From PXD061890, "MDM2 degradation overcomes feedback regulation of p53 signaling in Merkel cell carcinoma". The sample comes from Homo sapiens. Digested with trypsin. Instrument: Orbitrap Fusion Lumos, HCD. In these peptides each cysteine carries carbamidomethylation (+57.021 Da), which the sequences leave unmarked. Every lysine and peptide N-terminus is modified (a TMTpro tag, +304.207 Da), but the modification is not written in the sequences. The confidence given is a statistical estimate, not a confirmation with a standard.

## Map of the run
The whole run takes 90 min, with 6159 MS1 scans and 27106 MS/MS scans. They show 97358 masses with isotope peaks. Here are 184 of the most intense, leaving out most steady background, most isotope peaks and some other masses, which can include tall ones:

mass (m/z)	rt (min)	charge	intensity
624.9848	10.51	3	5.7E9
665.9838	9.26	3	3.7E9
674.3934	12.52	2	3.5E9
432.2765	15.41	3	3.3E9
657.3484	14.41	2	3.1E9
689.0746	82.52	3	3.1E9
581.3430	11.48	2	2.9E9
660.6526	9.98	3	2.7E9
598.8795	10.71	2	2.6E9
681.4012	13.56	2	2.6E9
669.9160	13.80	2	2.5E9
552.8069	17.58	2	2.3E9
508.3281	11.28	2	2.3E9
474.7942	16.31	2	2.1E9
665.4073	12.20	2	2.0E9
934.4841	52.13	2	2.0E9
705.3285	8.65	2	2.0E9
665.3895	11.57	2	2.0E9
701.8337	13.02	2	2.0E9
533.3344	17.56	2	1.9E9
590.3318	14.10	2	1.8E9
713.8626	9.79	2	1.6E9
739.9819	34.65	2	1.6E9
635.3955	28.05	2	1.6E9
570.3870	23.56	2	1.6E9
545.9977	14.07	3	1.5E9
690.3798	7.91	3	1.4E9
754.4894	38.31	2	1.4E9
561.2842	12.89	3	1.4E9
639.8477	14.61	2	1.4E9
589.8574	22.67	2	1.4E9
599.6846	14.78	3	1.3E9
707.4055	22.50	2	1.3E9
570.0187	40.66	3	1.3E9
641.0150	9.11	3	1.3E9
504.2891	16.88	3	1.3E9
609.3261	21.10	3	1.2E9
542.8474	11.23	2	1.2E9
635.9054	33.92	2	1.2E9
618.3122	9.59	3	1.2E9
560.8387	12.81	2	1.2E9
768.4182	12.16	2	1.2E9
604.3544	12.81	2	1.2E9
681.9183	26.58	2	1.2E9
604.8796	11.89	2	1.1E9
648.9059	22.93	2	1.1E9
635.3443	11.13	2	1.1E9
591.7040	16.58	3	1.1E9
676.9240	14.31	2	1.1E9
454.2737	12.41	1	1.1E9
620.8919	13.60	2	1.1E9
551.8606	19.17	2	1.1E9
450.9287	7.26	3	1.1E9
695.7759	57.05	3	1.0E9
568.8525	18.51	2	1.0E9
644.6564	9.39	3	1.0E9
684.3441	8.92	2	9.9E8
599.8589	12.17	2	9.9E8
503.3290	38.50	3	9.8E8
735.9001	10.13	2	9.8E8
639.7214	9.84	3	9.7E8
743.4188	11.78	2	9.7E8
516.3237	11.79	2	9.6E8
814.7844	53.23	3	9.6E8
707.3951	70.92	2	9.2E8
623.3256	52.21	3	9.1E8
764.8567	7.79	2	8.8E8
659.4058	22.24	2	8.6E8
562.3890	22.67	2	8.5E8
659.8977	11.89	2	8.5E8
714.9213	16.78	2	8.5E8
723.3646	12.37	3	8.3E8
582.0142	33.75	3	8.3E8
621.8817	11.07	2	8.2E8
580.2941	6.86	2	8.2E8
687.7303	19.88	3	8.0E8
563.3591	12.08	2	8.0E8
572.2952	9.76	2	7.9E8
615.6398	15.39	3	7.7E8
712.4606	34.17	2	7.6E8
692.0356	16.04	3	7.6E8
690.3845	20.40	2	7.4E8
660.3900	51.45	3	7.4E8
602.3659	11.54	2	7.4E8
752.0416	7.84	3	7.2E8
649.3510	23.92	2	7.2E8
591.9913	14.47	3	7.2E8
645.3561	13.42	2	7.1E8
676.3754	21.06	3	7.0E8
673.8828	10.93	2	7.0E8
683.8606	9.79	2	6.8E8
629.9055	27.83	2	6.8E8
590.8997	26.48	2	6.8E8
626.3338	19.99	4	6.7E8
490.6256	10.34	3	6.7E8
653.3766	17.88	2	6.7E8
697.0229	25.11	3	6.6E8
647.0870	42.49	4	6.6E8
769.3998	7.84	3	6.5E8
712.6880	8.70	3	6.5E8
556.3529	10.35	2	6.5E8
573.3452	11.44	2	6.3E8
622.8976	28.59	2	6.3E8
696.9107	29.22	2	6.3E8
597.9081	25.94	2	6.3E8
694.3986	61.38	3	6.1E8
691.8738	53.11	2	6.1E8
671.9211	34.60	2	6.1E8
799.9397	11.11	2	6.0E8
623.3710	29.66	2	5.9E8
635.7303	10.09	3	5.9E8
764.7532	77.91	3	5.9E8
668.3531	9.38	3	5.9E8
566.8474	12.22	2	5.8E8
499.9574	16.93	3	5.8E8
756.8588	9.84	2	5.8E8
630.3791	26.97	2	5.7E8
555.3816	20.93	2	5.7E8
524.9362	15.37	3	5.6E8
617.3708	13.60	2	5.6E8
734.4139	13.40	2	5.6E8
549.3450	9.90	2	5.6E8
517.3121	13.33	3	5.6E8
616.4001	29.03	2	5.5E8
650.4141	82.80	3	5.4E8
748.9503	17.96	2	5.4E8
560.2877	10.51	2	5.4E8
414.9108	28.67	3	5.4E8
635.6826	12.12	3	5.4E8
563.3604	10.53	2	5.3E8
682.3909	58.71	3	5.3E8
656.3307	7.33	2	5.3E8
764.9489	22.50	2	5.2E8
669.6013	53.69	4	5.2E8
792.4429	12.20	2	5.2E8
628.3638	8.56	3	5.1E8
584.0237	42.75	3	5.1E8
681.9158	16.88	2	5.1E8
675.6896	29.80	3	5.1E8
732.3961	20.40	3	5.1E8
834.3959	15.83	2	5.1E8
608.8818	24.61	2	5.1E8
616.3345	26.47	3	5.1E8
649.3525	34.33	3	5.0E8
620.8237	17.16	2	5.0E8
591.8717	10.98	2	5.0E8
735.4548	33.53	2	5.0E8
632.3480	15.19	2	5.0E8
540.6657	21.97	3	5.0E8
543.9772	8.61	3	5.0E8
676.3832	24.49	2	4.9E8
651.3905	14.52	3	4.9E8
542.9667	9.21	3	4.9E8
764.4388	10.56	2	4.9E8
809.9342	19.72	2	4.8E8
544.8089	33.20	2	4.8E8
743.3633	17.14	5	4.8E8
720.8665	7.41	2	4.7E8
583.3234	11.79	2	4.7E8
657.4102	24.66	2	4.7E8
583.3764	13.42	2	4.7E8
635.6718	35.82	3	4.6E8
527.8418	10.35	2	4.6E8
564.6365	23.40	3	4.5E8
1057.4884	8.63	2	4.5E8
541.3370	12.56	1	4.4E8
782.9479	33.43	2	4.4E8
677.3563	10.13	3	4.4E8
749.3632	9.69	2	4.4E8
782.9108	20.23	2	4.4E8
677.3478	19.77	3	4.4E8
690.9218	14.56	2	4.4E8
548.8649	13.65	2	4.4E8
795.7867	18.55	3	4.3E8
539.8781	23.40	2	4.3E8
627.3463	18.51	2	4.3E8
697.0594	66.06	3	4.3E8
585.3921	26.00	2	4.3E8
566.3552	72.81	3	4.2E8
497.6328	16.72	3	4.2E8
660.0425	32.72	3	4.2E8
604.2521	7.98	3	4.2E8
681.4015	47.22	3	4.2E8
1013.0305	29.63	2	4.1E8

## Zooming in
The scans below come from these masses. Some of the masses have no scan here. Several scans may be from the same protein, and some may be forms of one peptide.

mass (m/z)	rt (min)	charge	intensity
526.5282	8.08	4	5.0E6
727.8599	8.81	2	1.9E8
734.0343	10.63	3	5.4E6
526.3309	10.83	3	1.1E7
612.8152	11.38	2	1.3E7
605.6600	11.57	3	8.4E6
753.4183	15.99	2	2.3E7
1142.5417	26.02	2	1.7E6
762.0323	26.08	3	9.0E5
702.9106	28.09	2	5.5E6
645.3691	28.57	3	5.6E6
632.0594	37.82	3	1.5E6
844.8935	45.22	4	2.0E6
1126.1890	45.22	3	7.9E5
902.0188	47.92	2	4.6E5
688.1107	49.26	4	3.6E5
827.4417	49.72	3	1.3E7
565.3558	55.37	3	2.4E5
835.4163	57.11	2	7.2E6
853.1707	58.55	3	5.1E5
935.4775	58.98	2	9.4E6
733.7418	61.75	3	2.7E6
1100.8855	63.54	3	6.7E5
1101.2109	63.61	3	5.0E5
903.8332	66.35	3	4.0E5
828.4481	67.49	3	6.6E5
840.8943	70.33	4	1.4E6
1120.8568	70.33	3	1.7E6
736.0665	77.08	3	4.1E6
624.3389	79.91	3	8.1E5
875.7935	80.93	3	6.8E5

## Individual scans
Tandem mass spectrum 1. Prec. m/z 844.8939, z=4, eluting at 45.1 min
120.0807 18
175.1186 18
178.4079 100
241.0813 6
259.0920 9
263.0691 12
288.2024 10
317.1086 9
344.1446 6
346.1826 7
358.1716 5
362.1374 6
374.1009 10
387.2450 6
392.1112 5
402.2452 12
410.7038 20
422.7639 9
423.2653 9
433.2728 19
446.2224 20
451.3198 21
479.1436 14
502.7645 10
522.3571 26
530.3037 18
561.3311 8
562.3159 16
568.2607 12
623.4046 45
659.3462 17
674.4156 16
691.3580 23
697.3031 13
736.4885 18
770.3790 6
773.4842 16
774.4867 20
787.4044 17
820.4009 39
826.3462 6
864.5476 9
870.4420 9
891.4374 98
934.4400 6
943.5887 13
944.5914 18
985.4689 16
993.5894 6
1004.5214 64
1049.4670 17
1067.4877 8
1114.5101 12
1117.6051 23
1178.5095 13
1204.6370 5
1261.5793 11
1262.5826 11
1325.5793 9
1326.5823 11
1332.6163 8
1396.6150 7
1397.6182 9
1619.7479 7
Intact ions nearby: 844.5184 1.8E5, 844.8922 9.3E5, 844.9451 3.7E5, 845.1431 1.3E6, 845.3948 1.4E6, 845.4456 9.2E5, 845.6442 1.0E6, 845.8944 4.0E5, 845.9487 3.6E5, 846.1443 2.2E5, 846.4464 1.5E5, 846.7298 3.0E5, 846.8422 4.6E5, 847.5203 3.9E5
Proposed peptide: QEEEALLSEM(+15.99)DVTGQAFEDM(+15.99)QEQNIR
Confidence: 99%
Source protein: E3 ubiquitin-protein ligase BRE1A (RNF20, Q5VTR2)
Peak identities:
- 891.4374: b5
- 1004.5214: b6
- 820.4009: b4
- 1117.6051: b7
- 691.3580: b3
- 433.2728: b1
- 120.0807: F immonium
- 530.3037: y4
- 175.1186: y1
- 659.3462: y5
- 787.4044: y6
- 1049.4670: y8
- 562.3159: b2
- 985.4689: y8-CH4SO
- 479.1436: int(SEM(+15.99)D)
- 1178.5095: y9
- 263.0691: int(M(+15.99)D)
- 402.2452: y3
- 1114.5101: y9-CH4SO
- 1262.5826: y10-CH4SO M+1
- 1326.5823: y10 M+1
- 1261.5793: y10-CH4SO
- 374.1009: int(EM(+15.99)D-H2O)
- 288.2024: y2
- 259.0920: int(EE)
- 870.4420: y7-CH4SO
- 1325.5793: y10
- 1397.6182: y11 M+1
- 1332.6163: y11-CH4SO
- 1396.6150: y11
- 362.1374: int(M(+15.99)DV)
- 934.4400: y7
- 241.0813: int(EE-H2O)
- 770.3790: y6-NH3
- 1204.6370: b8
- 358.1716: int(TGQA)
- 392.1112: int(EM(+15.99)D)

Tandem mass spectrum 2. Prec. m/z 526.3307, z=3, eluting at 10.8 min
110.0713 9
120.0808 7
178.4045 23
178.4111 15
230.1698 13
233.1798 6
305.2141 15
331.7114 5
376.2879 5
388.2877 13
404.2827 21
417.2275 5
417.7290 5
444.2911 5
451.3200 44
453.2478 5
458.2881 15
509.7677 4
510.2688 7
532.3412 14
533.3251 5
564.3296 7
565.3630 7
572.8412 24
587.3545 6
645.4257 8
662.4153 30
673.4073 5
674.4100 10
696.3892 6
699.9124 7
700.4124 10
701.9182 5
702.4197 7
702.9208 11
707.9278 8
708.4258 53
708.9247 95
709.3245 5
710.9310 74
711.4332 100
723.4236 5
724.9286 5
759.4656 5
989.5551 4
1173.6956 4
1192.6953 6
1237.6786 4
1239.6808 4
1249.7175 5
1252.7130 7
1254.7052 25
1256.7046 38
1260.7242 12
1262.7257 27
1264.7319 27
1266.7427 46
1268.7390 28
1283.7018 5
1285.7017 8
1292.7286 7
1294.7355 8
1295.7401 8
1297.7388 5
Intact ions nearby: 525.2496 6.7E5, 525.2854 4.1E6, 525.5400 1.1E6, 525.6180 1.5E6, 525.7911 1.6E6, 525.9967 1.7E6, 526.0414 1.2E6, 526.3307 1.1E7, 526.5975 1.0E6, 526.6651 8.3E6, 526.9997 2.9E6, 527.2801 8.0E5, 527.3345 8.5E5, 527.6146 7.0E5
Proposed peptide: VQLNRPNK
Confidence: 99%
Source protein: Delta(3,5)-Delta(2,4)-dienoyl-CoA isomerase, mitochondrial (ECH1, Q13011)
Peak identities:
- 451.3200: y1
- 662.4153: y3
- 404.2827: b1
- 458.2881: b5^2
- 305.2141: cleaved tag
- 532.3412: b2
- 645.4257: b3
- 565.3630: y2
- 587.3545: y7^2
- 376.2879: a1
- 331.7114: y3^2
- 759.4656: b4
- 1173.6956: y7

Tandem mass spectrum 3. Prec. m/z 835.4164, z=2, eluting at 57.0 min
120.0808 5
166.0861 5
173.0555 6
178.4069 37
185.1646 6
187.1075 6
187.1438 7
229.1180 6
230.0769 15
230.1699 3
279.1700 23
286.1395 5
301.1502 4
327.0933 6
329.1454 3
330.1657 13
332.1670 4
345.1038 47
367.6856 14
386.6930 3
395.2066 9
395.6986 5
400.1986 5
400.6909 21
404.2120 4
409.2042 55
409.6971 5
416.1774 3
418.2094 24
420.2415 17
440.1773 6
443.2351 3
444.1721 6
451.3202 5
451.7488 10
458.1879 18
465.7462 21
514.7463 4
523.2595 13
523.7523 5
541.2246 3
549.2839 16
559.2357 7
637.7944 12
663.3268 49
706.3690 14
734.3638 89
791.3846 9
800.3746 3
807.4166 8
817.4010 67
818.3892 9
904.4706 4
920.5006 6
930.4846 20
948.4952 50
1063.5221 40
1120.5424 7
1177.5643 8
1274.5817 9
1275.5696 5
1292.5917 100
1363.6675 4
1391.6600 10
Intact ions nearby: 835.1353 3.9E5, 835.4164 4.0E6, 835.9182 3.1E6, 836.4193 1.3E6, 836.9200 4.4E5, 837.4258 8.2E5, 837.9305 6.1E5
Proposed peptide: DENATLDGGDVLF
Confidence: 99%
Source protein: N(G),N(G)-dimethylarginine dimethylaminohydrolase 1 (DDAH1, O94760)
Peak identities:
- 1292.5917: b10
- 734.3638: b4
- 817.4010: b5-H2O
- 948.4952: b6
- 663.3268: b3
- 345.1038: int(DGGD)
- 1063.5221: b7
- 279.1700: y2
- 930.4846: b6-H2O
- 420.2415: b1
- 549.2839: b2
- 230.0769: int(DGG)
- 706.3690: a4
- 330.1657: int(TLD)
- 1391.6600: b11
- 818.3892: b5-NH3
- 1274.5817: b10-H2O
- 1177.5643: b9
- 1120.5424: b8
- 229.1180: int(LD)
- 920.5006: a6
- 173.0555: int(DG)
- 166.0861: y1
- 120.0808: F immonium
- 1275.5696: b10-NH3
- 286.1395: int(LDG)
- 1363.6675: a11
- 416.1774: int(ENAT)
- 329.1454: int(GGDV)

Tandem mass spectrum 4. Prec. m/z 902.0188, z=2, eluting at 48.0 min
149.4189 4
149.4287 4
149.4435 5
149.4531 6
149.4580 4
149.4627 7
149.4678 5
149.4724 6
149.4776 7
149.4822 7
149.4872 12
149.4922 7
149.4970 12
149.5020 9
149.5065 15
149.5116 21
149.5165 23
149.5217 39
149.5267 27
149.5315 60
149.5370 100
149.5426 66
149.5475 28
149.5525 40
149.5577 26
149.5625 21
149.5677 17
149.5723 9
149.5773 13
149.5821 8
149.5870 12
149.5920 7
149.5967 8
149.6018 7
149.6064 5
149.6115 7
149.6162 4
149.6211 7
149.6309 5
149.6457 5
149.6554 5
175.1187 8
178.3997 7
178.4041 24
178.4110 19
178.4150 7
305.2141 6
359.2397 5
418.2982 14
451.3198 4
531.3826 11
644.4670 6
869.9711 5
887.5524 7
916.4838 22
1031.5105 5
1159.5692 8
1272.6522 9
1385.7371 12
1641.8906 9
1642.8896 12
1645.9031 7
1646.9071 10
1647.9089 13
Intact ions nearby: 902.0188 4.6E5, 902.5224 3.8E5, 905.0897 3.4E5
Proposed peptide: LLLQDSQNVEALR
Confidence: 90%
Source protein: Tetratricopeptide repeat protein 21B (TTC21B, Q7Z4L5)
Peak identities:
- 916.4838: y8
- 418.2982: b1
- 1385.7371: y12
- 531.3826: b2
- 1272.6522: y11
- 175.1187: y1
- 1159.5692: y10
- 887.5524: b5
- 644.4670: b3
- 305.2141: cleaved tag
- 359.2397: y3
- 1031.5105: y9

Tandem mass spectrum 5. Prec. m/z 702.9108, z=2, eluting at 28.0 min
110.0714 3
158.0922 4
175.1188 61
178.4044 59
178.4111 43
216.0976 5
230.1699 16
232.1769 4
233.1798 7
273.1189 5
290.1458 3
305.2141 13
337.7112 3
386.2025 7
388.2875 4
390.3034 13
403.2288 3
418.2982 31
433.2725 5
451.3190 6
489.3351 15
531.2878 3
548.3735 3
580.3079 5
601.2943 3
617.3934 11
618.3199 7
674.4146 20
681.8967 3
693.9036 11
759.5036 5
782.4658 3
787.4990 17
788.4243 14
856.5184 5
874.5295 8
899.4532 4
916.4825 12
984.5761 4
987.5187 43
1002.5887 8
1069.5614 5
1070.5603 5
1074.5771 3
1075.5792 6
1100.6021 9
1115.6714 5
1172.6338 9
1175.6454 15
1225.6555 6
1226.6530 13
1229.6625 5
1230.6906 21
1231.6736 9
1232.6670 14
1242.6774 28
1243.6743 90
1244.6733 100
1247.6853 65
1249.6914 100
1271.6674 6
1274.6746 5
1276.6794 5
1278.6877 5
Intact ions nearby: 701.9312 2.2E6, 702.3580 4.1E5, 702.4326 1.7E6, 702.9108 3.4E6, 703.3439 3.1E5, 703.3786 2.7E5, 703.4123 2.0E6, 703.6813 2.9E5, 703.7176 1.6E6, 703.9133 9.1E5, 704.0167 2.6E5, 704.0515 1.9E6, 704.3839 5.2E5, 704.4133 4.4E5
Proposed peptide: LAQGISQLDR
Confidence: 99%
Source protein: Conserved oligomeric Golgi complex subunit 5 (COG5, Q9UP83)
Peak identities:
- 175.1188: y1
- 987.5187: y9
- 418.2982: b1
- 1230.6906: b9
- 674.4146: b4
- 787.4990: b5
- 489.3351: b2
- 788.4243: y7
- 390.3034: a1
- 305.2141: cleaved tag
- 916.4825: y8
- 617.3934: b3
- 693.9036: p-H2O^2
- 874.5295: b6
- 1002.5887: b7
- 386.2025: y3-NH3
- 618.3199: y5
- 759.5036: a5
- 856.5184: b6-H2O
- 1115.6714: b8
- 273.1189: y2-NH3
- 984.5761: b7-H2O
- 158.0922: y1-NH3
- 899.4532: y8-NH3
- 403.2288: y3
- 601.2943: y5-NH3
- 531.2878: y4
- 290.1458: y2

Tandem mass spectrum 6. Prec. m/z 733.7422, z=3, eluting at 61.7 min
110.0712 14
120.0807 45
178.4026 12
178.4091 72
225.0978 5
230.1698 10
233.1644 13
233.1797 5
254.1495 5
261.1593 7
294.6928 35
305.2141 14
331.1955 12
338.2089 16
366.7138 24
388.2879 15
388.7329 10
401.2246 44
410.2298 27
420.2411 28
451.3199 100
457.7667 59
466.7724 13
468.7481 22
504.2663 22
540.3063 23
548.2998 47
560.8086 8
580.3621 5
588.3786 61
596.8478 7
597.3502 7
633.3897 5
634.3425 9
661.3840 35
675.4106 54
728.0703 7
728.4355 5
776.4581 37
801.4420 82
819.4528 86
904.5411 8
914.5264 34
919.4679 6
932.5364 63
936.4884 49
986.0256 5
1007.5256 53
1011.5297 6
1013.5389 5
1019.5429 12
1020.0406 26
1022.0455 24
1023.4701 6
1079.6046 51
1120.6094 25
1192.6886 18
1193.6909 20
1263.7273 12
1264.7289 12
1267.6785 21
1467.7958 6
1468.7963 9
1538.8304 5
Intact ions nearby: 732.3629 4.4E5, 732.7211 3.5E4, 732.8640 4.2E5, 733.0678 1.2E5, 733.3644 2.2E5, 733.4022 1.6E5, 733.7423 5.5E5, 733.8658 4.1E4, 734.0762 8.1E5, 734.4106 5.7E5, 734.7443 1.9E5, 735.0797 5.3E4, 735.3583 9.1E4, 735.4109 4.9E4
Proposed peptide: DQLASIFLACTSHK
Confidence: 99%
Source protein: Probable ATP-dependent RNA helicase DDX52 (DDX52, Q9Y2R4)
Peak identities:
- 451.3199: y1
- 819.4528: b5
- 801.4420: b5-H2O
- 932.5364: b6
- 588.3786: y2
- 675.4106: y3
- 1007.5256: y6
- 1079.6046: b7
- 936.4884: y5
- 548.2998: b2
- 120.0807: F immonium
- 776.4581: y4
- 294.6928: y2^2
- 661.3840: b3
- 914.5264: b6-H2O
- 420.2411: b1
- 1120.6094: y7
- 468.7481: y5^2
- 504.2663: y6^2
- 1267.6785: y8
- 1193.6909: b8 M+1
- 1192.6886: b8
- 338.2089: y3^2
- 305.2141: cleaved tag
- 110.0712: H immonium
- 233.1644: int(IF-CO)
- 1264.7289: b9 M+1
- 1263.7273: b9
- 388.7329: y4^2
- 1468.7963: y10 M+1
- 634.3425: y8^2
- 560.8086: y7^2
- 904.5411: a6
- 728.0703: p-NH3^3
- 261.1593: int(IF)
- 919.4679: y5-NH3
- 1467.7958: y10
- 633.3897: a3
- 1538.8304: y11
- 225.0978: int(SH)

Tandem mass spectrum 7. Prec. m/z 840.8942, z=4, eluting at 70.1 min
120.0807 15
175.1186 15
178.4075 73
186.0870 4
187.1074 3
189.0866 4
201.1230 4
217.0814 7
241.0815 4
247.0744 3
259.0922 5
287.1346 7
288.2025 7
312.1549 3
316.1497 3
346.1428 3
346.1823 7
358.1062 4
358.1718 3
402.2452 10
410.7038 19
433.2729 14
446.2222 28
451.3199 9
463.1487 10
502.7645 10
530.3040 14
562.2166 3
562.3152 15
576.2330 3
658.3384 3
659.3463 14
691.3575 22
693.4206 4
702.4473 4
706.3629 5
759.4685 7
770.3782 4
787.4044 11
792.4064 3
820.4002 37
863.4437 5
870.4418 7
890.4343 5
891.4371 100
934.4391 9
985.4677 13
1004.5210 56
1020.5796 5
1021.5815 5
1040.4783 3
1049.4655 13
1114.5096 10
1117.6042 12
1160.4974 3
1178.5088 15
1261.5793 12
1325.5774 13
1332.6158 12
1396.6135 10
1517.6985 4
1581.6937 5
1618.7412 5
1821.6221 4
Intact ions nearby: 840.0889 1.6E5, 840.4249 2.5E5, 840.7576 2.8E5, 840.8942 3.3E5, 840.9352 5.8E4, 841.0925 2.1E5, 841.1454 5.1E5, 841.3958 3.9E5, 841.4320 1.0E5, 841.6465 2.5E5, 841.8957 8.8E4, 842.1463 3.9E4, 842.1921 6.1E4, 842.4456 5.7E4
Against scan 1, the neutral mass is about 16.00 Da lighter. Recurring here: scan 1's y4, y5, y6, y7, y8, y9, y10 and y11.
Proposed peptide: QEEEALLSEMDVTGQAFEDM(+15.99)QEQNIR
Confidence: 99%
Source protein: E3 ubiquitin-protein ligase BRE1A (RNF20, Q5VTR2)
Peak identities:
- 891.4371: b5
- 1004.5210: b6
- 820.4002: b4
- 691.3575: b3
- 120.0807: F immonium
- 562.3152: b2
- 175.1186: y1
- 1178.5088: y9
- 530.3040: y4
- 433.2729: b1
- 659.3463: y5
- 1049.4655: y8
- 985.4677: y8-CH4SO
- 1325.5774: y10
- 1117.6042: b7
- 1261.5793: y10-CH4SO
- 1332.6158: y11-CH4SO
- 787.4044: y6
- 1114.5096: y9-CH4SO
- 402.2452: y3
- 463.1487: int(SEMD)
- 1396.6135: y11
- 934.4391: y7
- 288.2025: y2
- 870.4418: y7-CH4SO
- 287.1346: int(TGQ)
- 217.0814: int(SE)
- 1618.7412: y14-CH4SO
- 259.0922: int(EE)
- 1581.6937: y13
- 863.4437: a5
- 1517.6985: y13-CH4SO
- 189.0866: int(SE-CO)
- 241.0815: int(EE-H2O)
- 186.0870: int(GQ)
- 201.1230: int(LS)
- 770.3782: y6-NH3
- 358.1718: int(TGQA)
- 247.0744: int(MD)
- 316.1497: int(DVT)
- 1160.4974: y9-H2O
- 346.1428: int(MDV)
- 792.4064: a4

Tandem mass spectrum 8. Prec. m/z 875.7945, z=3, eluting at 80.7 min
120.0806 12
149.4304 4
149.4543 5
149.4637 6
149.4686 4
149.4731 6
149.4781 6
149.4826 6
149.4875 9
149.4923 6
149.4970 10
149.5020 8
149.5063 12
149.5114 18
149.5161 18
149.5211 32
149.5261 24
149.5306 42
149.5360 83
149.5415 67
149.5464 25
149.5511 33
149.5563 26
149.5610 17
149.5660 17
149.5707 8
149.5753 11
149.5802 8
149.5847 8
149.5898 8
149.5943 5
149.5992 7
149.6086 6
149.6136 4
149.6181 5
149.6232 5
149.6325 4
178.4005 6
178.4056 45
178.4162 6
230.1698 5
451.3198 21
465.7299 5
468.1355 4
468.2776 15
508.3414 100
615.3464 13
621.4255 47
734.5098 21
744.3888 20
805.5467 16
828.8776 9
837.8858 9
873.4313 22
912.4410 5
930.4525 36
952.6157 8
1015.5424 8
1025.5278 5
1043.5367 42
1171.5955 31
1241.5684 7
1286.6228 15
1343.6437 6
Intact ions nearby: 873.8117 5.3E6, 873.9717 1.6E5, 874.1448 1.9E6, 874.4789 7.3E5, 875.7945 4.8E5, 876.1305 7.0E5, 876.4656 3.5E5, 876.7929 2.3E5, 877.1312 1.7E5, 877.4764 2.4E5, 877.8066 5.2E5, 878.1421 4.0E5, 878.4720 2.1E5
Proposed peptide: YFEEGLQDGNDTFALLGK
Confidence: 99%
Source protein: Tetratricopeptide repeat protein 21B (TTC21B, Q7Z4L5)
Peak identities:
- 508.3414: y2
- 621.4255: y3
- 1043.5367: b6
- 930.4525: b5
- 1171.5955: b7
- 873.4313: b4
- 734.5098: y4
- 451.3198: y1
- 744.3888: b3
- 805.5467: y5
- 1286.6228: b8
- 468.2776: b1
- 615.3464: b2
- 120.0806: F immonium
- 1015.5424: a6
- 952.6157: y6
- 1343.6437: b9
- 1025.5278: b6-H2O
- 912.4410: b5-H2O

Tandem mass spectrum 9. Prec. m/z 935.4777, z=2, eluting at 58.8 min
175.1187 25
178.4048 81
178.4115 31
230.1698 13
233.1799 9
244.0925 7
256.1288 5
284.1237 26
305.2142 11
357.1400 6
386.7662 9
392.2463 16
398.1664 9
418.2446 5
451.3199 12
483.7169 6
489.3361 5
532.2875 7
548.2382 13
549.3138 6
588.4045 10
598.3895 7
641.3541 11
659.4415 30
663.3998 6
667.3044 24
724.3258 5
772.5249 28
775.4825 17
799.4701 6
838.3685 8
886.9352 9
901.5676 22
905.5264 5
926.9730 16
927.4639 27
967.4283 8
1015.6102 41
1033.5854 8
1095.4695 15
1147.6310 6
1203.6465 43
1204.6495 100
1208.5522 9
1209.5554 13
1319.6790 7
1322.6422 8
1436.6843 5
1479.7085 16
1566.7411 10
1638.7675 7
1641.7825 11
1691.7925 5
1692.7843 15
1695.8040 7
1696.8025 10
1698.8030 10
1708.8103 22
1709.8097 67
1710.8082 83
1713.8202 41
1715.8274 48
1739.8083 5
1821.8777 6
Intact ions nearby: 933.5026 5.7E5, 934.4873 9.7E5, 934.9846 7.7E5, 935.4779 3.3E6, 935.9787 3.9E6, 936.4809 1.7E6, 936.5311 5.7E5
Proposed peptide: SCDGNQELLNFLR
Confidence: 99%
Source protein: Tyrosine-protein kinase BAZ1B (BAZ1B, Q9UIG0)
Peak identities:
- 1203.6465: y10
- 175.1187: y1
- 667.3044: b3
- 775.4825: y6
- 392.2463: b1
- 1095.4695: b7
- 1209.5554: b8 M+1
- 305.2142: cleaved tag
- 1208.5522: b8
- 838.3685: b5
- 532.2875: y4-NH3
- 549.3138: y4
- 724.3258: b4
- 418.2446: y3-NH3

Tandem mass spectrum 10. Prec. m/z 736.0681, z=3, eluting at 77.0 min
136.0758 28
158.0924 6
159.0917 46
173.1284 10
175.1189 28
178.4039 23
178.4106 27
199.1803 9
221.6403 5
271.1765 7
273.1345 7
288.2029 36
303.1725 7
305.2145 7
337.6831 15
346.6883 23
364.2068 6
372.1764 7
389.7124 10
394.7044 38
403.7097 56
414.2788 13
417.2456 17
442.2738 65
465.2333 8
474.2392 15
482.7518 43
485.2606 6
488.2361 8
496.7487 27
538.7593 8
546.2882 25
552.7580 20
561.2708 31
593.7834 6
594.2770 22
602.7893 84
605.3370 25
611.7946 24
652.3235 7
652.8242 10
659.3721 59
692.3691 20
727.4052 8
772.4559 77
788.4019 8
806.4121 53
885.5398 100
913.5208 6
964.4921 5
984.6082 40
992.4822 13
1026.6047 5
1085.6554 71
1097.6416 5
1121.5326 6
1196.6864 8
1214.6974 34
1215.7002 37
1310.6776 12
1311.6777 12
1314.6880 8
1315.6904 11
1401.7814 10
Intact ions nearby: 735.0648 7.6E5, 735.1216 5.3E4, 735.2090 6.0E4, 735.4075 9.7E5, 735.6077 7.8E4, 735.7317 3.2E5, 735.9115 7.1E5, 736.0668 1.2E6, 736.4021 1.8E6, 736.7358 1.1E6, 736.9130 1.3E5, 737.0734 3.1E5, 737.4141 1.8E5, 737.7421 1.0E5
Proposed peptide: HYSNWETVLILEELR
Confidence: 99%
Source protein: 5'-nucleotidase domain-containing protein 1 (NT5DC1, Q5TFE4)
Peak identities:
- 885.5398: y7
- 602.7893: b7-H2O^2
- 772.4559: y6
- 1085.6554: y9
- 442.2738: b1
- 659.3721: y5
- 403.7097: b4^2
- 806.4121: b4
- 159.0917: W immonium
- 984.6082: y8
- 394.7044: b4-H2O^2
- 1215.7002: y10 M+1
- 288.2029: y2
- 1214.6974: y10
- 561.2708: b6^2
- 175.1189: y1
- 136.0758: Y immonium
- 496.7487: b5^2
- 605.3370: b2
- 546.2882: y4
- 611.7946: b7^2
- 346.6883: b3^2
- 552.7580: b6-NH3^2
- 692.3691: b3
- 417.2456: y3
- 337.6831: b3-H2O^2
- 992.4822: b5
- 414.2788: a1
- 652.8242: b8-H2O^2 M+1
- 488.2361: b5-NH3^2
- 1196.6864: y10-H2O
- 788.4019: b4-H2O
- 271.1765: y2-NH3
- 652.3235: b8-H2O^2
- 303.1725: b2^2
- 372.1764: int(LEE)
- 305.2145: cleaved tag
- 1121.5326: b6
- 485.2606: int(ILEE)
- 158.0924: y1-NH3
- 964.4921: a5
- 221.6403: b1^2

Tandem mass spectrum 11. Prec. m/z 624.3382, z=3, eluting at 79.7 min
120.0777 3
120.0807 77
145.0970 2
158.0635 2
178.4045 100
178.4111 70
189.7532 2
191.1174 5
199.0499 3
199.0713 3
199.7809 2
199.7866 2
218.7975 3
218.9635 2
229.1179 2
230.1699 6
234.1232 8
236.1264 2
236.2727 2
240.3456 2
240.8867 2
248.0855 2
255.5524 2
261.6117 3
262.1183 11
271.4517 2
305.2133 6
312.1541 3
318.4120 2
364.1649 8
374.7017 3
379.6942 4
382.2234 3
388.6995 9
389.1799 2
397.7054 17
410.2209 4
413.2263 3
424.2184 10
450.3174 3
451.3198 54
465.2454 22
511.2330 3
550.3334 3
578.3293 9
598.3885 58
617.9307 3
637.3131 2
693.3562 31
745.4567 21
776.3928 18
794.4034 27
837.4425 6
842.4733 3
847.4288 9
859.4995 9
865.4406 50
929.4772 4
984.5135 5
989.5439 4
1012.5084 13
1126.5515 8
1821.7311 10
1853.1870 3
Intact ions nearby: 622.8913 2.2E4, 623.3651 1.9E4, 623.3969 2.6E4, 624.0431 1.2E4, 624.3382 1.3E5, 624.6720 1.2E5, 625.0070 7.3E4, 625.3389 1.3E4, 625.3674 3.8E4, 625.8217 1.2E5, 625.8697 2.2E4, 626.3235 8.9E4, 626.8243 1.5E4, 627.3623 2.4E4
Proposed peptide: CLDTAFNFFK
Confidence: 99%
Source protein: Transcription factor IIIB 90 kDa subunit (BRF1, Q92994)
Peak identities:
- 120.0807: F immonium
- 598.3885: y2
- 451.3198: y1
- 865.4406: b5
- 693.3562: b3
- 794.4034: b4
- 465.2454: b1
- 745.4567: y3
- 776.3928: b4-H2O
- 1012.5084: b6
- 262.1183: int(FN)
- 859.4995: y4
- 578.3293: b2
- 847.4288: b5-H2O
- 234.1232: int(FN-CO)
- 1126.5515: b7
- 837.4425: a5
- 305.2133: cleaved tag
- 984.5135: a6
- 989.5439: y5-NH3
- 842.4733: y4-NH3
- 550.3334: a2
- 229.1179: int(LD)

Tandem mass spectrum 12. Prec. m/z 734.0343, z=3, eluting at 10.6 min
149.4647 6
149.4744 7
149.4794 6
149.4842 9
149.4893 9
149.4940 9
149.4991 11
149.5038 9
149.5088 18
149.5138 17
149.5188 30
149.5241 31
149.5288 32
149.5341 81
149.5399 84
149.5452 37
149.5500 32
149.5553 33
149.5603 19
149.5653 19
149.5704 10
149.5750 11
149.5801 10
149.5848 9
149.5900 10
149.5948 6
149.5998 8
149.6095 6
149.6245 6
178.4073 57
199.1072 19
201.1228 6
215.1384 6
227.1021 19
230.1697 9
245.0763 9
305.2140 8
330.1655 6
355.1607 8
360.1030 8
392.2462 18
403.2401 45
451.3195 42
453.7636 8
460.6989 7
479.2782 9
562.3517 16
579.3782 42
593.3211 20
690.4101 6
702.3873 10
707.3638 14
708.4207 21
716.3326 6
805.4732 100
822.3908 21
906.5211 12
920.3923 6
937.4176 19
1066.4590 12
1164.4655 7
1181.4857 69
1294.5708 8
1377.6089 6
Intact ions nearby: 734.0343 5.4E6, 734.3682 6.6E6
Proposed peptide: SSNNDDEDLTPEQK
Confidence: 99%
Source protein: Isoform SEF2-1A of Transcription factor 4 (TCF4, P15884-2) (or a close relative)
Peak identities:
- 805.4732: y4
- 1181.4857: b8
- 403.2401: y4^2
- 451.3195: y1
- 579.3782: y2
- 822.3908: b5
- 708.4207: y3
- 593.3211: b3
- 937.4176: b6
- 392.2462: b1
- 562.3517: y2-NH3
- 707.3638: b4
- 906.5211: y5
- 1066.4590: b7
- 479.2782: b2
- 360.1030: int(DDE)
- 1294.5708: b9
- 453.7636: y5^2
- 355.1607: int(PEQ)
- 305.2140: cleaved tag
- 1164.4655: b8-NH3
- 1377.6089: b10-H2O
- 690.4101: y3-H2O
- 330.1655: int(DLT)
- 920.3923: b6-NH3

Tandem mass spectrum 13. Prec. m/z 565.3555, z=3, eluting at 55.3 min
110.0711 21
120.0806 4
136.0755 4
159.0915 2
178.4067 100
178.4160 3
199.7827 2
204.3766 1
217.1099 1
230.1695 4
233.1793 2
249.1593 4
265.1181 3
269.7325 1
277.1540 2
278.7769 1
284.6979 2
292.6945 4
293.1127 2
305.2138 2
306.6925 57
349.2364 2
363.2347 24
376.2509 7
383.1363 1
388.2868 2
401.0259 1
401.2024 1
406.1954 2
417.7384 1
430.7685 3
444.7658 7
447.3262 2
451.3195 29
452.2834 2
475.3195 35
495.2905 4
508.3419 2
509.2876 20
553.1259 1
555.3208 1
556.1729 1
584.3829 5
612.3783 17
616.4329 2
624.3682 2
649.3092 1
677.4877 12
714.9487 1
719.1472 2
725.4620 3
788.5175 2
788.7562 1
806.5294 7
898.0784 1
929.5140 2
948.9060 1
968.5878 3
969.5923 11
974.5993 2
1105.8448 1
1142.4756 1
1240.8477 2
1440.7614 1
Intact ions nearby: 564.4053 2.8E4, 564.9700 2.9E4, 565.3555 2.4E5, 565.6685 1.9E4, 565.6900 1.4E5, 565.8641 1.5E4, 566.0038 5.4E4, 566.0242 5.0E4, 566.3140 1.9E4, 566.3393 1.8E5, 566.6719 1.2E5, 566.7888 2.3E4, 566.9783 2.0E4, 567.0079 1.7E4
Proposed peptide: AVHLYELLK
Confidence: 99%
Source protein: 5'-nucleotidase domain-containing protein 1 (NT5DC1, Q5TFE4)
Peak identities:
- 306.6925: b3^2
- 475.3195: b2
- 451.3195: y1
- 363.2347: b4^2
- 110.0711: H immonium
- 509.2876: b6^2
- 612.3783: b3
- 677.4877: y3
- 969.5923: y5
- 444.7658: b5^2
- 376.2509: b1
- 806.5294: y4
- 584.3829: a3
- 136.0755: Y immonium
- 249.1593: int(LY-CO)
- 725.4620: b4
- 265.1181: int(YE-CO)
- 305.2138: cleaved tag
- 447.3262: a2
- 406.1954: int(LYE)
- 277.1540: int(LY)
- 293.1127: int(YE)
- 788.5175: y4-H2O

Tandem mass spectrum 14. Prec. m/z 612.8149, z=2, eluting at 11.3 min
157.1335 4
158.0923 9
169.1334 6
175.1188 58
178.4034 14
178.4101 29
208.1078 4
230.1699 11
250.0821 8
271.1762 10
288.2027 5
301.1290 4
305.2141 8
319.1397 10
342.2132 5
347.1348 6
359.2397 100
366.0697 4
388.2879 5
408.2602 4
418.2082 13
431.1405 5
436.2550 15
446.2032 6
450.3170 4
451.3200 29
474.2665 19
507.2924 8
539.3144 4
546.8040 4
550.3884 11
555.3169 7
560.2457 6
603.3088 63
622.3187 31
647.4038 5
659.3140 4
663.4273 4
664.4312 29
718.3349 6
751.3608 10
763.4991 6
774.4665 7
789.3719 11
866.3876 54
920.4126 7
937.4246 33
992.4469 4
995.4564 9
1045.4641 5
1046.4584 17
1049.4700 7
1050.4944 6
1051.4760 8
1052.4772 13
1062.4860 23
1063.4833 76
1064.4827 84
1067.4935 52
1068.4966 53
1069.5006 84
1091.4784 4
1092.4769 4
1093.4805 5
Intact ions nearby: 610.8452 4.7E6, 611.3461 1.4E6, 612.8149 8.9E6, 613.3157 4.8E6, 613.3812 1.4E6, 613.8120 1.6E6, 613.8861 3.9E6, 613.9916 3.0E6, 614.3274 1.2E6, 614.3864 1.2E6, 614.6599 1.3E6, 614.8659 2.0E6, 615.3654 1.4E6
Proposed peptide: MADEDALR
Confidence: 99%
Source protein: E3 ubiquitin-protein ligase BRE1A (RNF20, Q5VTR2)
Peak identities:
- 359.2397: y3
- 603.3088: y5
- 175.1188: y1
- 866.3876: b5
- 937.4246: b6
- 622.3187: b3
- 474.2665: y4
- 436.2550: b1
- 789.3719: y7
- 751.3608: b4
- 271.1762: y2-NH3
- 158.0923: y1-NH3
- 305.2141: cleaved tag
- 507.2924: b2
- 718.3349: y6
- 431.1405: int(ADED)
- 342.2132: y3-NH3
- 288.2027: y2
- 408.2602: a1

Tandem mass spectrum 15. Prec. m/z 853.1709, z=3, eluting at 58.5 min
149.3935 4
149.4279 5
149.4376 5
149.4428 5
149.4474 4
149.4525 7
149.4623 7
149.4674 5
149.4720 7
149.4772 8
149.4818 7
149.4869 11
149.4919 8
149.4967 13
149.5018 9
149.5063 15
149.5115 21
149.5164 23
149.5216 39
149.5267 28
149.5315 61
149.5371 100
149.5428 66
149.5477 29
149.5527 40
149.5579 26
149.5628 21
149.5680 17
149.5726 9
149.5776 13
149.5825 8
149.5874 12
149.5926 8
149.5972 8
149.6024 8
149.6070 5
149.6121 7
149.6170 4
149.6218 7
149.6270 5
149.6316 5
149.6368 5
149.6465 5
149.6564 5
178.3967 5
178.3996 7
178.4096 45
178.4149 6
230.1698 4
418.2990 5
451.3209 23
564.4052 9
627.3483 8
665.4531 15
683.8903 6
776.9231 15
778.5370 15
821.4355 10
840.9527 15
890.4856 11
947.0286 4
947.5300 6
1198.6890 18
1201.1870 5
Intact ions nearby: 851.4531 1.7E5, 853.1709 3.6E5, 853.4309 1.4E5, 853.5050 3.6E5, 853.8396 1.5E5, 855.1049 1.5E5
Proposed peptide: EEKEELADQVLTLK
Confidence: 90%
Source protein: E3 ubiquitin-protein ligase BRE1A (RNF20, Q5VTR2)
Peak identities:
- 451.3209: y1
- 665.4531: y3
- 840.9527: b9^2
- 778.5370: y4
- 776.9231: b8^2
- 890.4856: b10^2
- 564.4052: y2
- 627.3483: b5^2
- 947.5300: b11^2 M+1
- 683.8903: b6^2
- 947.0286: b11^2

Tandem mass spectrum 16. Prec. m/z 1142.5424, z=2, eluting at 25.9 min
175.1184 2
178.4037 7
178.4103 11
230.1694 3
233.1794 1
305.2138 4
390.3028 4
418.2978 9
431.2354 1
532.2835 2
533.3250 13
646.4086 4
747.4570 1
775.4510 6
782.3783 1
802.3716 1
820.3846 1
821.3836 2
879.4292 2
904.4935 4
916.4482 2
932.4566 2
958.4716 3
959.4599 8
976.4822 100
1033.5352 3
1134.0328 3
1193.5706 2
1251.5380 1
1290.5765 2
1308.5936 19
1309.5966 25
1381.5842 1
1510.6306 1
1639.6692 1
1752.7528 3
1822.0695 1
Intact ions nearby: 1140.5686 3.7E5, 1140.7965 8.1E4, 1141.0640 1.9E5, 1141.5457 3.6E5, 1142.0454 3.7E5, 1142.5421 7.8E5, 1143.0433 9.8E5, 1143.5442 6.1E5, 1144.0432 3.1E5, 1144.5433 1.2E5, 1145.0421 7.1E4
Proposed peptide: IDLEEECDPPSYTAGQR
Confidence: 99%
Source protein: Transcription factor IIIB 90 kDa subunit (BRF1, Q92994)
Peak identities:
- 976.4822: y9
- 1309.5966: b8 M+1
- 1308.5936: b8
- 533.3250: b2
- 418.2978: b1
- 959.4599: y9-NH3
- 775.4510: b4
- 904.4935: b5
- 390.3028: a1
- 646.4086: b3
- 305.2138: cleaved tag
- 1033.5352: b6
- 1134.0328: p-NH3^2
- 958.4716: y9-H2O
- 175.1184: y1
- 1290.5765: b8-H2O
- 1193.5706: b7
- 532.2835: y5
- 879.4292: y8
- 431.2354: y4
- 1251.5380: y11
- 782.3783: y7
- 747.4570: a4

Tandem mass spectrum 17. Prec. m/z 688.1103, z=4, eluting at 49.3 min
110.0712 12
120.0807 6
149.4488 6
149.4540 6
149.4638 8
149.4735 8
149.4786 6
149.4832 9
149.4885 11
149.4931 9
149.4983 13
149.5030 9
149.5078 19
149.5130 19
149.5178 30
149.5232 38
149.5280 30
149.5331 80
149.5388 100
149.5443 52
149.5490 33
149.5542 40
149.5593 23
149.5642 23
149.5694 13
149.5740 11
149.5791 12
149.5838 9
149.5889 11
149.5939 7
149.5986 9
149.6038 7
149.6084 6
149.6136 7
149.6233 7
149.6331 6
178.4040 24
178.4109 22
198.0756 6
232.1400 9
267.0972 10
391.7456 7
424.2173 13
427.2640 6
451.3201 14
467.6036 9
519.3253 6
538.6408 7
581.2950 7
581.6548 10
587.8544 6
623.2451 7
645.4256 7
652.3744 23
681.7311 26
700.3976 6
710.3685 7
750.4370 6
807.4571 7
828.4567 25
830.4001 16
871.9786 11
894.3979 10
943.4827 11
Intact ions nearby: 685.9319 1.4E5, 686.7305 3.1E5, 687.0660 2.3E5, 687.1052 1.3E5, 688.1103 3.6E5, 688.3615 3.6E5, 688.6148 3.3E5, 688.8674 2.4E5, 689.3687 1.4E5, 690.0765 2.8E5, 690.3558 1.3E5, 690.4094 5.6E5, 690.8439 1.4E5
Proposed peptide: VLQHALAHEPVNELSALM(+15.99)EDGR
Confidence: 90%
Source protein: Tetratricopeptide repeat protein 21B (TTC21B, Q7Z4L5)
Peak identities:
- 652.3744: b9^2
- 830.4001: y8-CH4SO
- 110.0712: H immonium
- 871.9786: b13^2
- 943.4827: y9-CH4SO
- 894.3979: y8
- 581.6548: b13^3
- 467.6036: b10^3
- 232.1400: y2
- 623.2451: y5
- 391.7456: b4^2
- 807.4571: b12^2
- 645.4256: b3
- 538.6408: b12^3
- 587.8544: b8^2
- 519.3253: b7^2
- 750.4370: b11^2
- 427.2640: b5^2

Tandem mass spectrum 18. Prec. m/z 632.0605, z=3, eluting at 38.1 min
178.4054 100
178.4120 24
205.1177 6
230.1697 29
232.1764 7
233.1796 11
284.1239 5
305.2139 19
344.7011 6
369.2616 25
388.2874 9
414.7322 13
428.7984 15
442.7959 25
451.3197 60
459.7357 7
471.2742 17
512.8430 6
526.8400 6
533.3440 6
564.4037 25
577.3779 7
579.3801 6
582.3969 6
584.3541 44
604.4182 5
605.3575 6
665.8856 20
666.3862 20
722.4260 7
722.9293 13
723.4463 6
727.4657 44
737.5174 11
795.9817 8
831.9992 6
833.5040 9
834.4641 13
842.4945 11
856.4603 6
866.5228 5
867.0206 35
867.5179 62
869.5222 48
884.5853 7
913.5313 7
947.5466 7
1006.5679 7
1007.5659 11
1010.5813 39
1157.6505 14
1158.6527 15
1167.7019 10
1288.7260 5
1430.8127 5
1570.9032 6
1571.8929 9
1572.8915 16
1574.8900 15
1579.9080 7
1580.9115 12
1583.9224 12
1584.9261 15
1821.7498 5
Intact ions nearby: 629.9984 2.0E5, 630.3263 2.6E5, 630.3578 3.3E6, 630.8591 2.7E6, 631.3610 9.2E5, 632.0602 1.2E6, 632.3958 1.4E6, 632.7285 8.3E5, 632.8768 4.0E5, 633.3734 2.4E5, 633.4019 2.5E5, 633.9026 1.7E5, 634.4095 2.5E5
Proposed peptide: KFPADYIK
Confidence: 99%
Source protein: Probable helicase senataxin (SETX, Q7Z333)
Peak identities:
- 451.3197: y1
- 727.4657: y3
- 584.3541: b5^2
- 1010.5813: y6
- 369.2616: b1^2
- 442.7959: b2^2
- 564.4037: y2
- 666.3862: b6^2 M+1
- 665.8856: b6^2
- 305.2139: cleaved tag
- 1158.6527: y7 M+1
- 1157.6505: y7
- 737.5174: b1
- 842.4945: y4
- 1167.7019: b5
- 884.5853: b2
- 913.5313: y5
- 722.4260: b7^2
- 526.8400: b4^2
- 284.1239: int(PAD)

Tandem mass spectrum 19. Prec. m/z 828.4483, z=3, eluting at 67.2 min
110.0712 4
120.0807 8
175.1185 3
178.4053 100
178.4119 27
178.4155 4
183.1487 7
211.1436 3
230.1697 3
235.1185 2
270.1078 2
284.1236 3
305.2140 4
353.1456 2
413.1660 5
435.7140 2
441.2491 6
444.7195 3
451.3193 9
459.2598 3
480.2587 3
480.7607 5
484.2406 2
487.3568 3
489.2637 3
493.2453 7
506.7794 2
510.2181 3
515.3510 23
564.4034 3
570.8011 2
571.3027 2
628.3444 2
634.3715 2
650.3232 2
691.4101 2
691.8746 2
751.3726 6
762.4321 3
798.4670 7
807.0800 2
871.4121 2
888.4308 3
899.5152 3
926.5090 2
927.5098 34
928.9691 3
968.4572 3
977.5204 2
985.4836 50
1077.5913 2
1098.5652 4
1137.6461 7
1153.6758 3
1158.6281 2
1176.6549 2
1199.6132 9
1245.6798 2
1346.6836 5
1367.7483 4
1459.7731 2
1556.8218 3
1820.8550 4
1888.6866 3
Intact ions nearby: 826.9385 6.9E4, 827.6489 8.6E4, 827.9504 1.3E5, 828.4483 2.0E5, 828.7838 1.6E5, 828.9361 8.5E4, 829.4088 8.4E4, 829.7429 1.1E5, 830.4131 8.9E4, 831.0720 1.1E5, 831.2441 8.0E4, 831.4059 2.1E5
Proposed peptide: PLPGEEPLFTIPHTQEAFR
Confidence: 99%
Source protein: Tyrosine-protein kinase BAZ1B (BAZ1B, Q9UIG0)
Peak identities:
- 985.4836: y8
- 927.5098: b6
- 515.3510: b2
- 1199.6132: y10
- 120.0807: F immonium
- 1137.6461: b8
- 798.4670: b5
- 493.2453: y8^2
- 183.1487: int(LP-CO)
- 751.3726: y6
- 413.1660: int(PGEE)
- 1346.6836: y11
- 1098.5652: y9
- 110.0712: H immonium
- 305.2140: cleaved tag
- 1367.7483: b10-H2O
- 211.1436: int(LP)
- 284.1236: int(PGE)
- 175.1185: y1
- 1556.8218: y13
- 968.4572: y8-NH3
- 899.5152: a6
- 444.7195: y7^2
- 510.2181: int(PGEEP)
- 487.3568: a2
- 888.4308: y7
- 459.2598: int(PLFT)
- 235.1185: int(PH)
- 871.4121: y7-NH3
- 650.3232: y5
- 435.7140: y7-H2O^2
- 484.2406: y8-H2O^2
- 1459.7731: y12

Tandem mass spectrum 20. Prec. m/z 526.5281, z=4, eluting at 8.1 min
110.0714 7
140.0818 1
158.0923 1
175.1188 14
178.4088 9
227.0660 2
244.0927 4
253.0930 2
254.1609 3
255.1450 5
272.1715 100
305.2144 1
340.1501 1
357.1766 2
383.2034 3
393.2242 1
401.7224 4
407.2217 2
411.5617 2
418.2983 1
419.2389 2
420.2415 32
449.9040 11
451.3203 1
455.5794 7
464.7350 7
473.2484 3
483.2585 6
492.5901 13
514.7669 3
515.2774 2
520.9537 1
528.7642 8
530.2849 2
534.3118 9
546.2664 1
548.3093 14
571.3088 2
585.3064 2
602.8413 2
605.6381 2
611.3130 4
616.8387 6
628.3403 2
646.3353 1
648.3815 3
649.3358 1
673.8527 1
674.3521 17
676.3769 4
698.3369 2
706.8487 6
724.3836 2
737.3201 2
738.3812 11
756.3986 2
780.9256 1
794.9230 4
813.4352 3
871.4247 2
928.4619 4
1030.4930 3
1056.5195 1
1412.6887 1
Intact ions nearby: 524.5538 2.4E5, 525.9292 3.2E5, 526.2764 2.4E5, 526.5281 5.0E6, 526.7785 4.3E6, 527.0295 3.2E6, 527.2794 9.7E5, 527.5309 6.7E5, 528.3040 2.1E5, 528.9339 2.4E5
Proposed peptide: DPERPPVHDQLQDPR
Confidence: 99%
Source protein: Probable helicase senataxin (SETX, Q7Z333)
Peak identities:
- 272.1715: y2
- 420.2415: b1
- 674.3521: b9^2
- 175.1188: y1
- 548.3093: b7^2
- 492.5901: b10^3
- 738.3812: b10^2
- 449.9040: b9^3
- 110.0714: H immonium
- 616.8387: b8^2
- 255.1450: y2-NH3
- 676.3769: int(PERPPV)
- 401.7224: b4^2
- 244.0927: int(DQ)
- 794.9230: b11^2
- 611.3130: b13^3
- 254.1609: y2-H2O
- 383.2034: int(PER)
- 357.1766: int(DQL)
- 253.0930: int(HD)
- 530.2849: b11^3
- 411.5617: b8^3
- 871.4247: y7
- 628.3403: y5
- 756.3986: y6
- 646.3353: b3
- 546.2664: int(PPVHD)
- 158.0923: y1-NH3
- 305.2144: cleaved tag

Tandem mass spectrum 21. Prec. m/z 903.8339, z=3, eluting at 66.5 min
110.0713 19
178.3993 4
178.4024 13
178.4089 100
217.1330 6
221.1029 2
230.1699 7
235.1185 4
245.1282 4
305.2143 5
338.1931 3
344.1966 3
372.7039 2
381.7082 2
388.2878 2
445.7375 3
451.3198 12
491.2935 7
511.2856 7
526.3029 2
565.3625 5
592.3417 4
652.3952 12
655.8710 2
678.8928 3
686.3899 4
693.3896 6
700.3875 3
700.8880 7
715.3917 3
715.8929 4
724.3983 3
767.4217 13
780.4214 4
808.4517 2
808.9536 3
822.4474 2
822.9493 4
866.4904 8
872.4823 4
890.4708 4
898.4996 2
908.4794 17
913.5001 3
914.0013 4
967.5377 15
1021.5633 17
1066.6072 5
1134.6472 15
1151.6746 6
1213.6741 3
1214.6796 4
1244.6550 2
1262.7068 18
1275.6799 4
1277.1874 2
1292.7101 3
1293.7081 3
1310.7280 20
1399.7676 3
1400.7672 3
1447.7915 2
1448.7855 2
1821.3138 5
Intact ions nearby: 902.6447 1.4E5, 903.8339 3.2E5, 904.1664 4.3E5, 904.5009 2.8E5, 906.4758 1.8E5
Proposed peptide: WTTSQLLQHPFVTVDSNK
Confidence: 99%
Source protein: STE20-like serine/threonine-protein kinase (SLK, Q9H2G2)
Peak identities:
- 1310.7280: y9
- 110.0713: H immonium
- 1262.7068: b8
- 1021.5633: b6
- 908.4794: b5
- 1134.6472: b7
- 967.5377: y6
- 767.4217: y4
- 652.3952: y3
- 451.3198: y1
- 866.4904: y5
- 491.2935: b1
- 693.3896: b3
- 217.1330: int(PF-CO)
- 1066.6072: y7
- 565.3625: y2
- 305.2143: cleaved tag
- 245.1282: int(PF)
- 780.4214: b4
- 592.3417: b2
- 1214.6796: y8 M+1
- 890.4708: b5-H2O
- 822.9493: b11^2 M+1
- 914.0013: b13-H2O^2 M+1
- 235.1185: int(HP)
- 715.8929: y10-H2O^2 M+1
- 1213.6741: y8
- 700.3875: b9^2
- 1293.7081: y9-NH3
- 344.1966: int(PFV)
- 1400.7672: b9 M+1
- 1292.7101: y9-H2O
- 715.3917: y10-H2O^2
- 1399.7676: b9
- 724.3983: y10^2
- 913.5001: b13-H2O^2
- 1448.7855: y10 M+1
- 655.8710: y9^2
- 1447.7915: y10
- 822.4474: b11^2

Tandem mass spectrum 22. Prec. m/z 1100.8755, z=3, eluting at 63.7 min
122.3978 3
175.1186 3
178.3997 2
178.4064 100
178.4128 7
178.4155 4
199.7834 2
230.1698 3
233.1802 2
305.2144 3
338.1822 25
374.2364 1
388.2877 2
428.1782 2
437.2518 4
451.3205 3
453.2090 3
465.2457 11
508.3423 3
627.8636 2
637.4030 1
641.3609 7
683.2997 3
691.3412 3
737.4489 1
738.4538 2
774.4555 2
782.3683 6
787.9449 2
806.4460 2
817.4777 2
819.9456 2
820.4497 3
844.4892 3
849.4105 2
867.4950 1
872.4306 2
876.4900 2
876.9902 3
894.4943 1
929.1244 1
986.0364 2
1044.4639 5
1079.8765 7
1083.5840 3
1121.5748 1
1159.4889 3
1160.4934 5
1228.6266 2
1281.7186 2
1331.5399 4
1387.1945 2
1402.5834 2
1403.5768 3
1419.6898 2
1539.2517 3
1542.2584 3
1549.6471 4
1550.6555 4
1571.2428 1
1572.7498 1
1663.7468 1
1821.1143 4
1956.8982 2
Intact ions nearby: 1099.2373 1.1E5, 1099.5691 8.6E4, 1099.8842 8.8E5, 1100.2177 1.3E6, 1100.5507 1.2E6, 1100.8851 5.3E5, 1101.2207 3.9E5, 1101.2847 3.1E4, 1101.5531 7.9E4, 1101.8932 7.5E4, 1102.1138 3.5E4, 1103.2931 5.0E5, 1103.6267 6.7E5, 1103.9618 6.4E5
Proposed peptide: CPEGTKPM(+15.99)LIFAGDDFDVTEDYR
Confidence: 99%
Source protein: Ribosome production factor 2 homolog (RPF2, Q9H7B2)
Peak identities:
- 338.1822: y2
- 465.2457: b1
- 641.3609: b6^2
- 782.3683: y6
- 1044.4639: y8
- 1550.6555: y13 M+1
- 437.2518: a1
- 1331.5399: y11
- 1549.6471: y13
- 1159.4889: y9
- 1403.5768: y12 M+1
- 820.4497: b9^2 M+1
- 305.2144: cleaved tag
- 876.9902: b10^2 M+1
- 683.2997: y5
- 175.1186: y1
- 691.3412: b3
- 453.2090: y3
- 819.9456: b9^2
- 1402.5834: y12
- 876.4900: b10^2
- 849.4105: b5
- 817.4777: int(PEGTK)
- 1281.7186: b6

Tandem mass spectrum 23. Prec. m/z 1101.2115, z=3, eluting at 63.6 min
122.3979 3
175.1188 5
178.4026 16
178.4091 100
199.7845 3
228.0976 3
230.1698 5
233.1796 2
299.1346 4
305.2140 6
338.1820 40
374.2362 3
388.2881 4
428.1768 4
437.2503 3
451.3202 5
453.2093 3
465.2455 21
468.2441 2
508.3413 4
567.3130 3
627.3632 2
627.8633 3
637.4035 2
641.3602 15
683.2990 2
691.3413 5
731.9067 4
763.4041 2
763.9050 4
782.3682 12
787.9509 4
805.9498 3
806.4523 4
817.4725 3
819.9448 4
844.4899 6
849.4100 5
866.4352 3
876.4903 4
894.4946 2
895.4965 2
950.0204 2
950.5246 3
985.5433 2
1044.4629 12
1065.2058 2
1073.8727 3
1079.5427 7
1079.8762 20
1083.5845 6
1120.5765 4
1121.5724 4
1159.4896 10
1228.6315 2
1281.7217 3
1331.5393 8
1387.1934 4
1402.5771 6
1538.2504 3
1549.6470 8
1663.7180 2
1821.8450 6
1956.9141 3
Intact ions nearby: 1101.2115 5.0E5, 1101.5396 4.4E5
Proposed peptide: CPEGTKPM(+15.99)LIFAGDDFDVTEDYR picked at isotope +1
Confidence: 98%
Source protein: Ribosome production factor 2 homolog (RPF2, Q9H7B2)
Peak identities:
- 338.1820: y2
- 465.2455: b1
- 1079.8762: p-CH4SO^3 M+1
- 641.3602: b6^2
- 782.3682: y6
- 1044.4629: y8
- 1159.4896: y9
- 1549.6470: y13
- 1331.5393: y11
- 1079.5427: p-CH4SO^3
- 1402.5771: y12
- 305.2140: cleaved tag
- 691.3413: b3
- 175.1188: y1
- 849.4100: b5
- 819.9448: b9^2
- 763.9050: b8^2 M+1
- 876.4903: b10^2
- 453.2093: y3
- 1281.7217: b6
- 950.5246: b11^2 M+1
- 437.2503: a1
- 817.4725: int(PEGTK)
- 763.4041: b8^2
- 950.0204: b11^2
- 985.5433: b12^2
- 683.2990: y5

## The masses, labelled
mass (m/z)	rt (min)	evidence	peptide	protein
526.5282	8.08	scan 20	DPERPPVHDQLQDPR	SETX
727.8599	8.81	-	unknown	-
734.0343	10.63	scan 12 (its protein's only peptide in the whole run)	SSNNDDEDLTPEQK	TCF4 (or a close relative) (rests on one peptide)
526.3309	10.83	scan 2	VQLNRPNK	ECH1
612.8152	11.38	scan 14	MADEDALR	RNF20
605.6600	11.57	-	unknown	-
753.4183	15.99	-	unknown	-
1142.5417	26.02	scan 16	IDLEEECDPPSYTAGQR	BRF1
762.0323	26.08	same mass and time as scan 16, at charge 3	IDLEEECDPPSYTAGQR	BRF1
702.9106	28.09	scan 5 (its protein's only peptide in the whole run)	LAQGISQLDR	COG5 (rests on one peptide)
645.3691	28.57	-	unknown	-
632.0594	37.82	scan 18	KFPADYIK	SETX
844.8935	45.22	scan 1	QEEEALLSEM(+15.99)DVTGQAFEDM(+15.99)QEQNIR	RNF20
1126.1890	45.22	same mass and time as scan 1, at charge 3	QEEEALLSEM(+15.99)DVTGQAFEDM(+15.99)QEQNIR	RNF20
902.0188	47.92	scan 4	LLLQDSQNVEALR	TTC21B
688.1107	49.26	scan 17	VLQHALAHEPVNELSALM(+15.99)EDGR	TTC21B
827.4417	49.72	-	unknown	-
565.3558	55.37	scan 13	AVHLYELLK	NT5DC1
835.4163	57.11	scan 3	DENATLDGGDVLF	DDAH1
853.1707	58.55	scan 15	EEKEELADQVLTLK	RNF20
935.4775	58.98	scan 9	SCDGNQELLNFLR	BAZ1B
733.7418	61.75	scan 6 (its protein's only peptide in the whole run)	DQLASIFLACTSHK	DDX52 (rests on one peptide)
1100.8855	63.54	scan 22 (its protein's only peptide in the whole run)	CPEGTKPM(+15.99)LIFAGDDFDVTEDYR	RPF2 (rests on one peptide)
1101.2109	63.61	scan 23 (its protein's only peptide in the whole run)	CPEGTKPM(+15.99)LIFAGDDFDVTEDYR picked at isotope +1	RPF2 (rests on one peptide)
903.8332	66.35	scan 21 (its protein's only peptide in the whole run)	WTTSQLLQHPFVTVDSNK	SLK (rests on one peptide)
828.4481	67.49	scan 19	PLPGEEPLFTIPHTQEAFR	BAZ1B
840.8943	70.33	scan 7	QEEEALLSEMDVTGQAFEDM(+15.99)QEQNIR	RNF20
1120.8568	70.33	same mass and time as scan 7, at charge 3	QEEEALLSEMDVTGQAFEDM(+15.99)QEQNIR	RNF20
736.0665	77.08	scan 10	HYSNWETVLILEELR	NT5DC1
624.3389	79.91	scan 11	CLDTAFNFFK	BRF1
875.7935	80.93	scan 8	YFEEGLQDGNDTFALLGK	TTC21B

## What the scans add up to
- Scans 1, 7, 14 and 15: 3 peptides of E3 ubiquitin-protein ligase BRE1A (RNF20, Q5VTR2). These scans cover residues 695-702, 723-748 and 779-792 of its 975 residues.
- Scans 4, 8 and 17: 3 peptides of Tetratricopeptide repeat protein 21B (TTC21B, Q7Z4L5). These scans cover residues 167-184, 238-250 and 811-832 of its 1316 residues.
- Scans 9 and 19: 2 peptides of Tyrosine-protein kinase BAZ1B (BAZ1B, Q9UIG0). These scans cover residues 15-33 and 1044-1056 of its 1483 residues.
- Scans 10 and 13: 2 peptides of 5'-nucleotidase domain-containing protein 1 (NT5DC1, Q5TFE4). These scans cover residues 290-298 and 324-338 of its 455 residues.
- Scans 11 and 16: 2 peptides of Transcription factor IIIB 90 kDa subunit (BRF1, Q92994). These scans cover residues 106-115 and 283-299 of its 677 residues.
- Scans 18 and 20: 2 peptides of Probable helicase senataxin (SETX, Q7Z333). These scans cover residues 1779-1786 and 2526-2540 of its 2677 residues.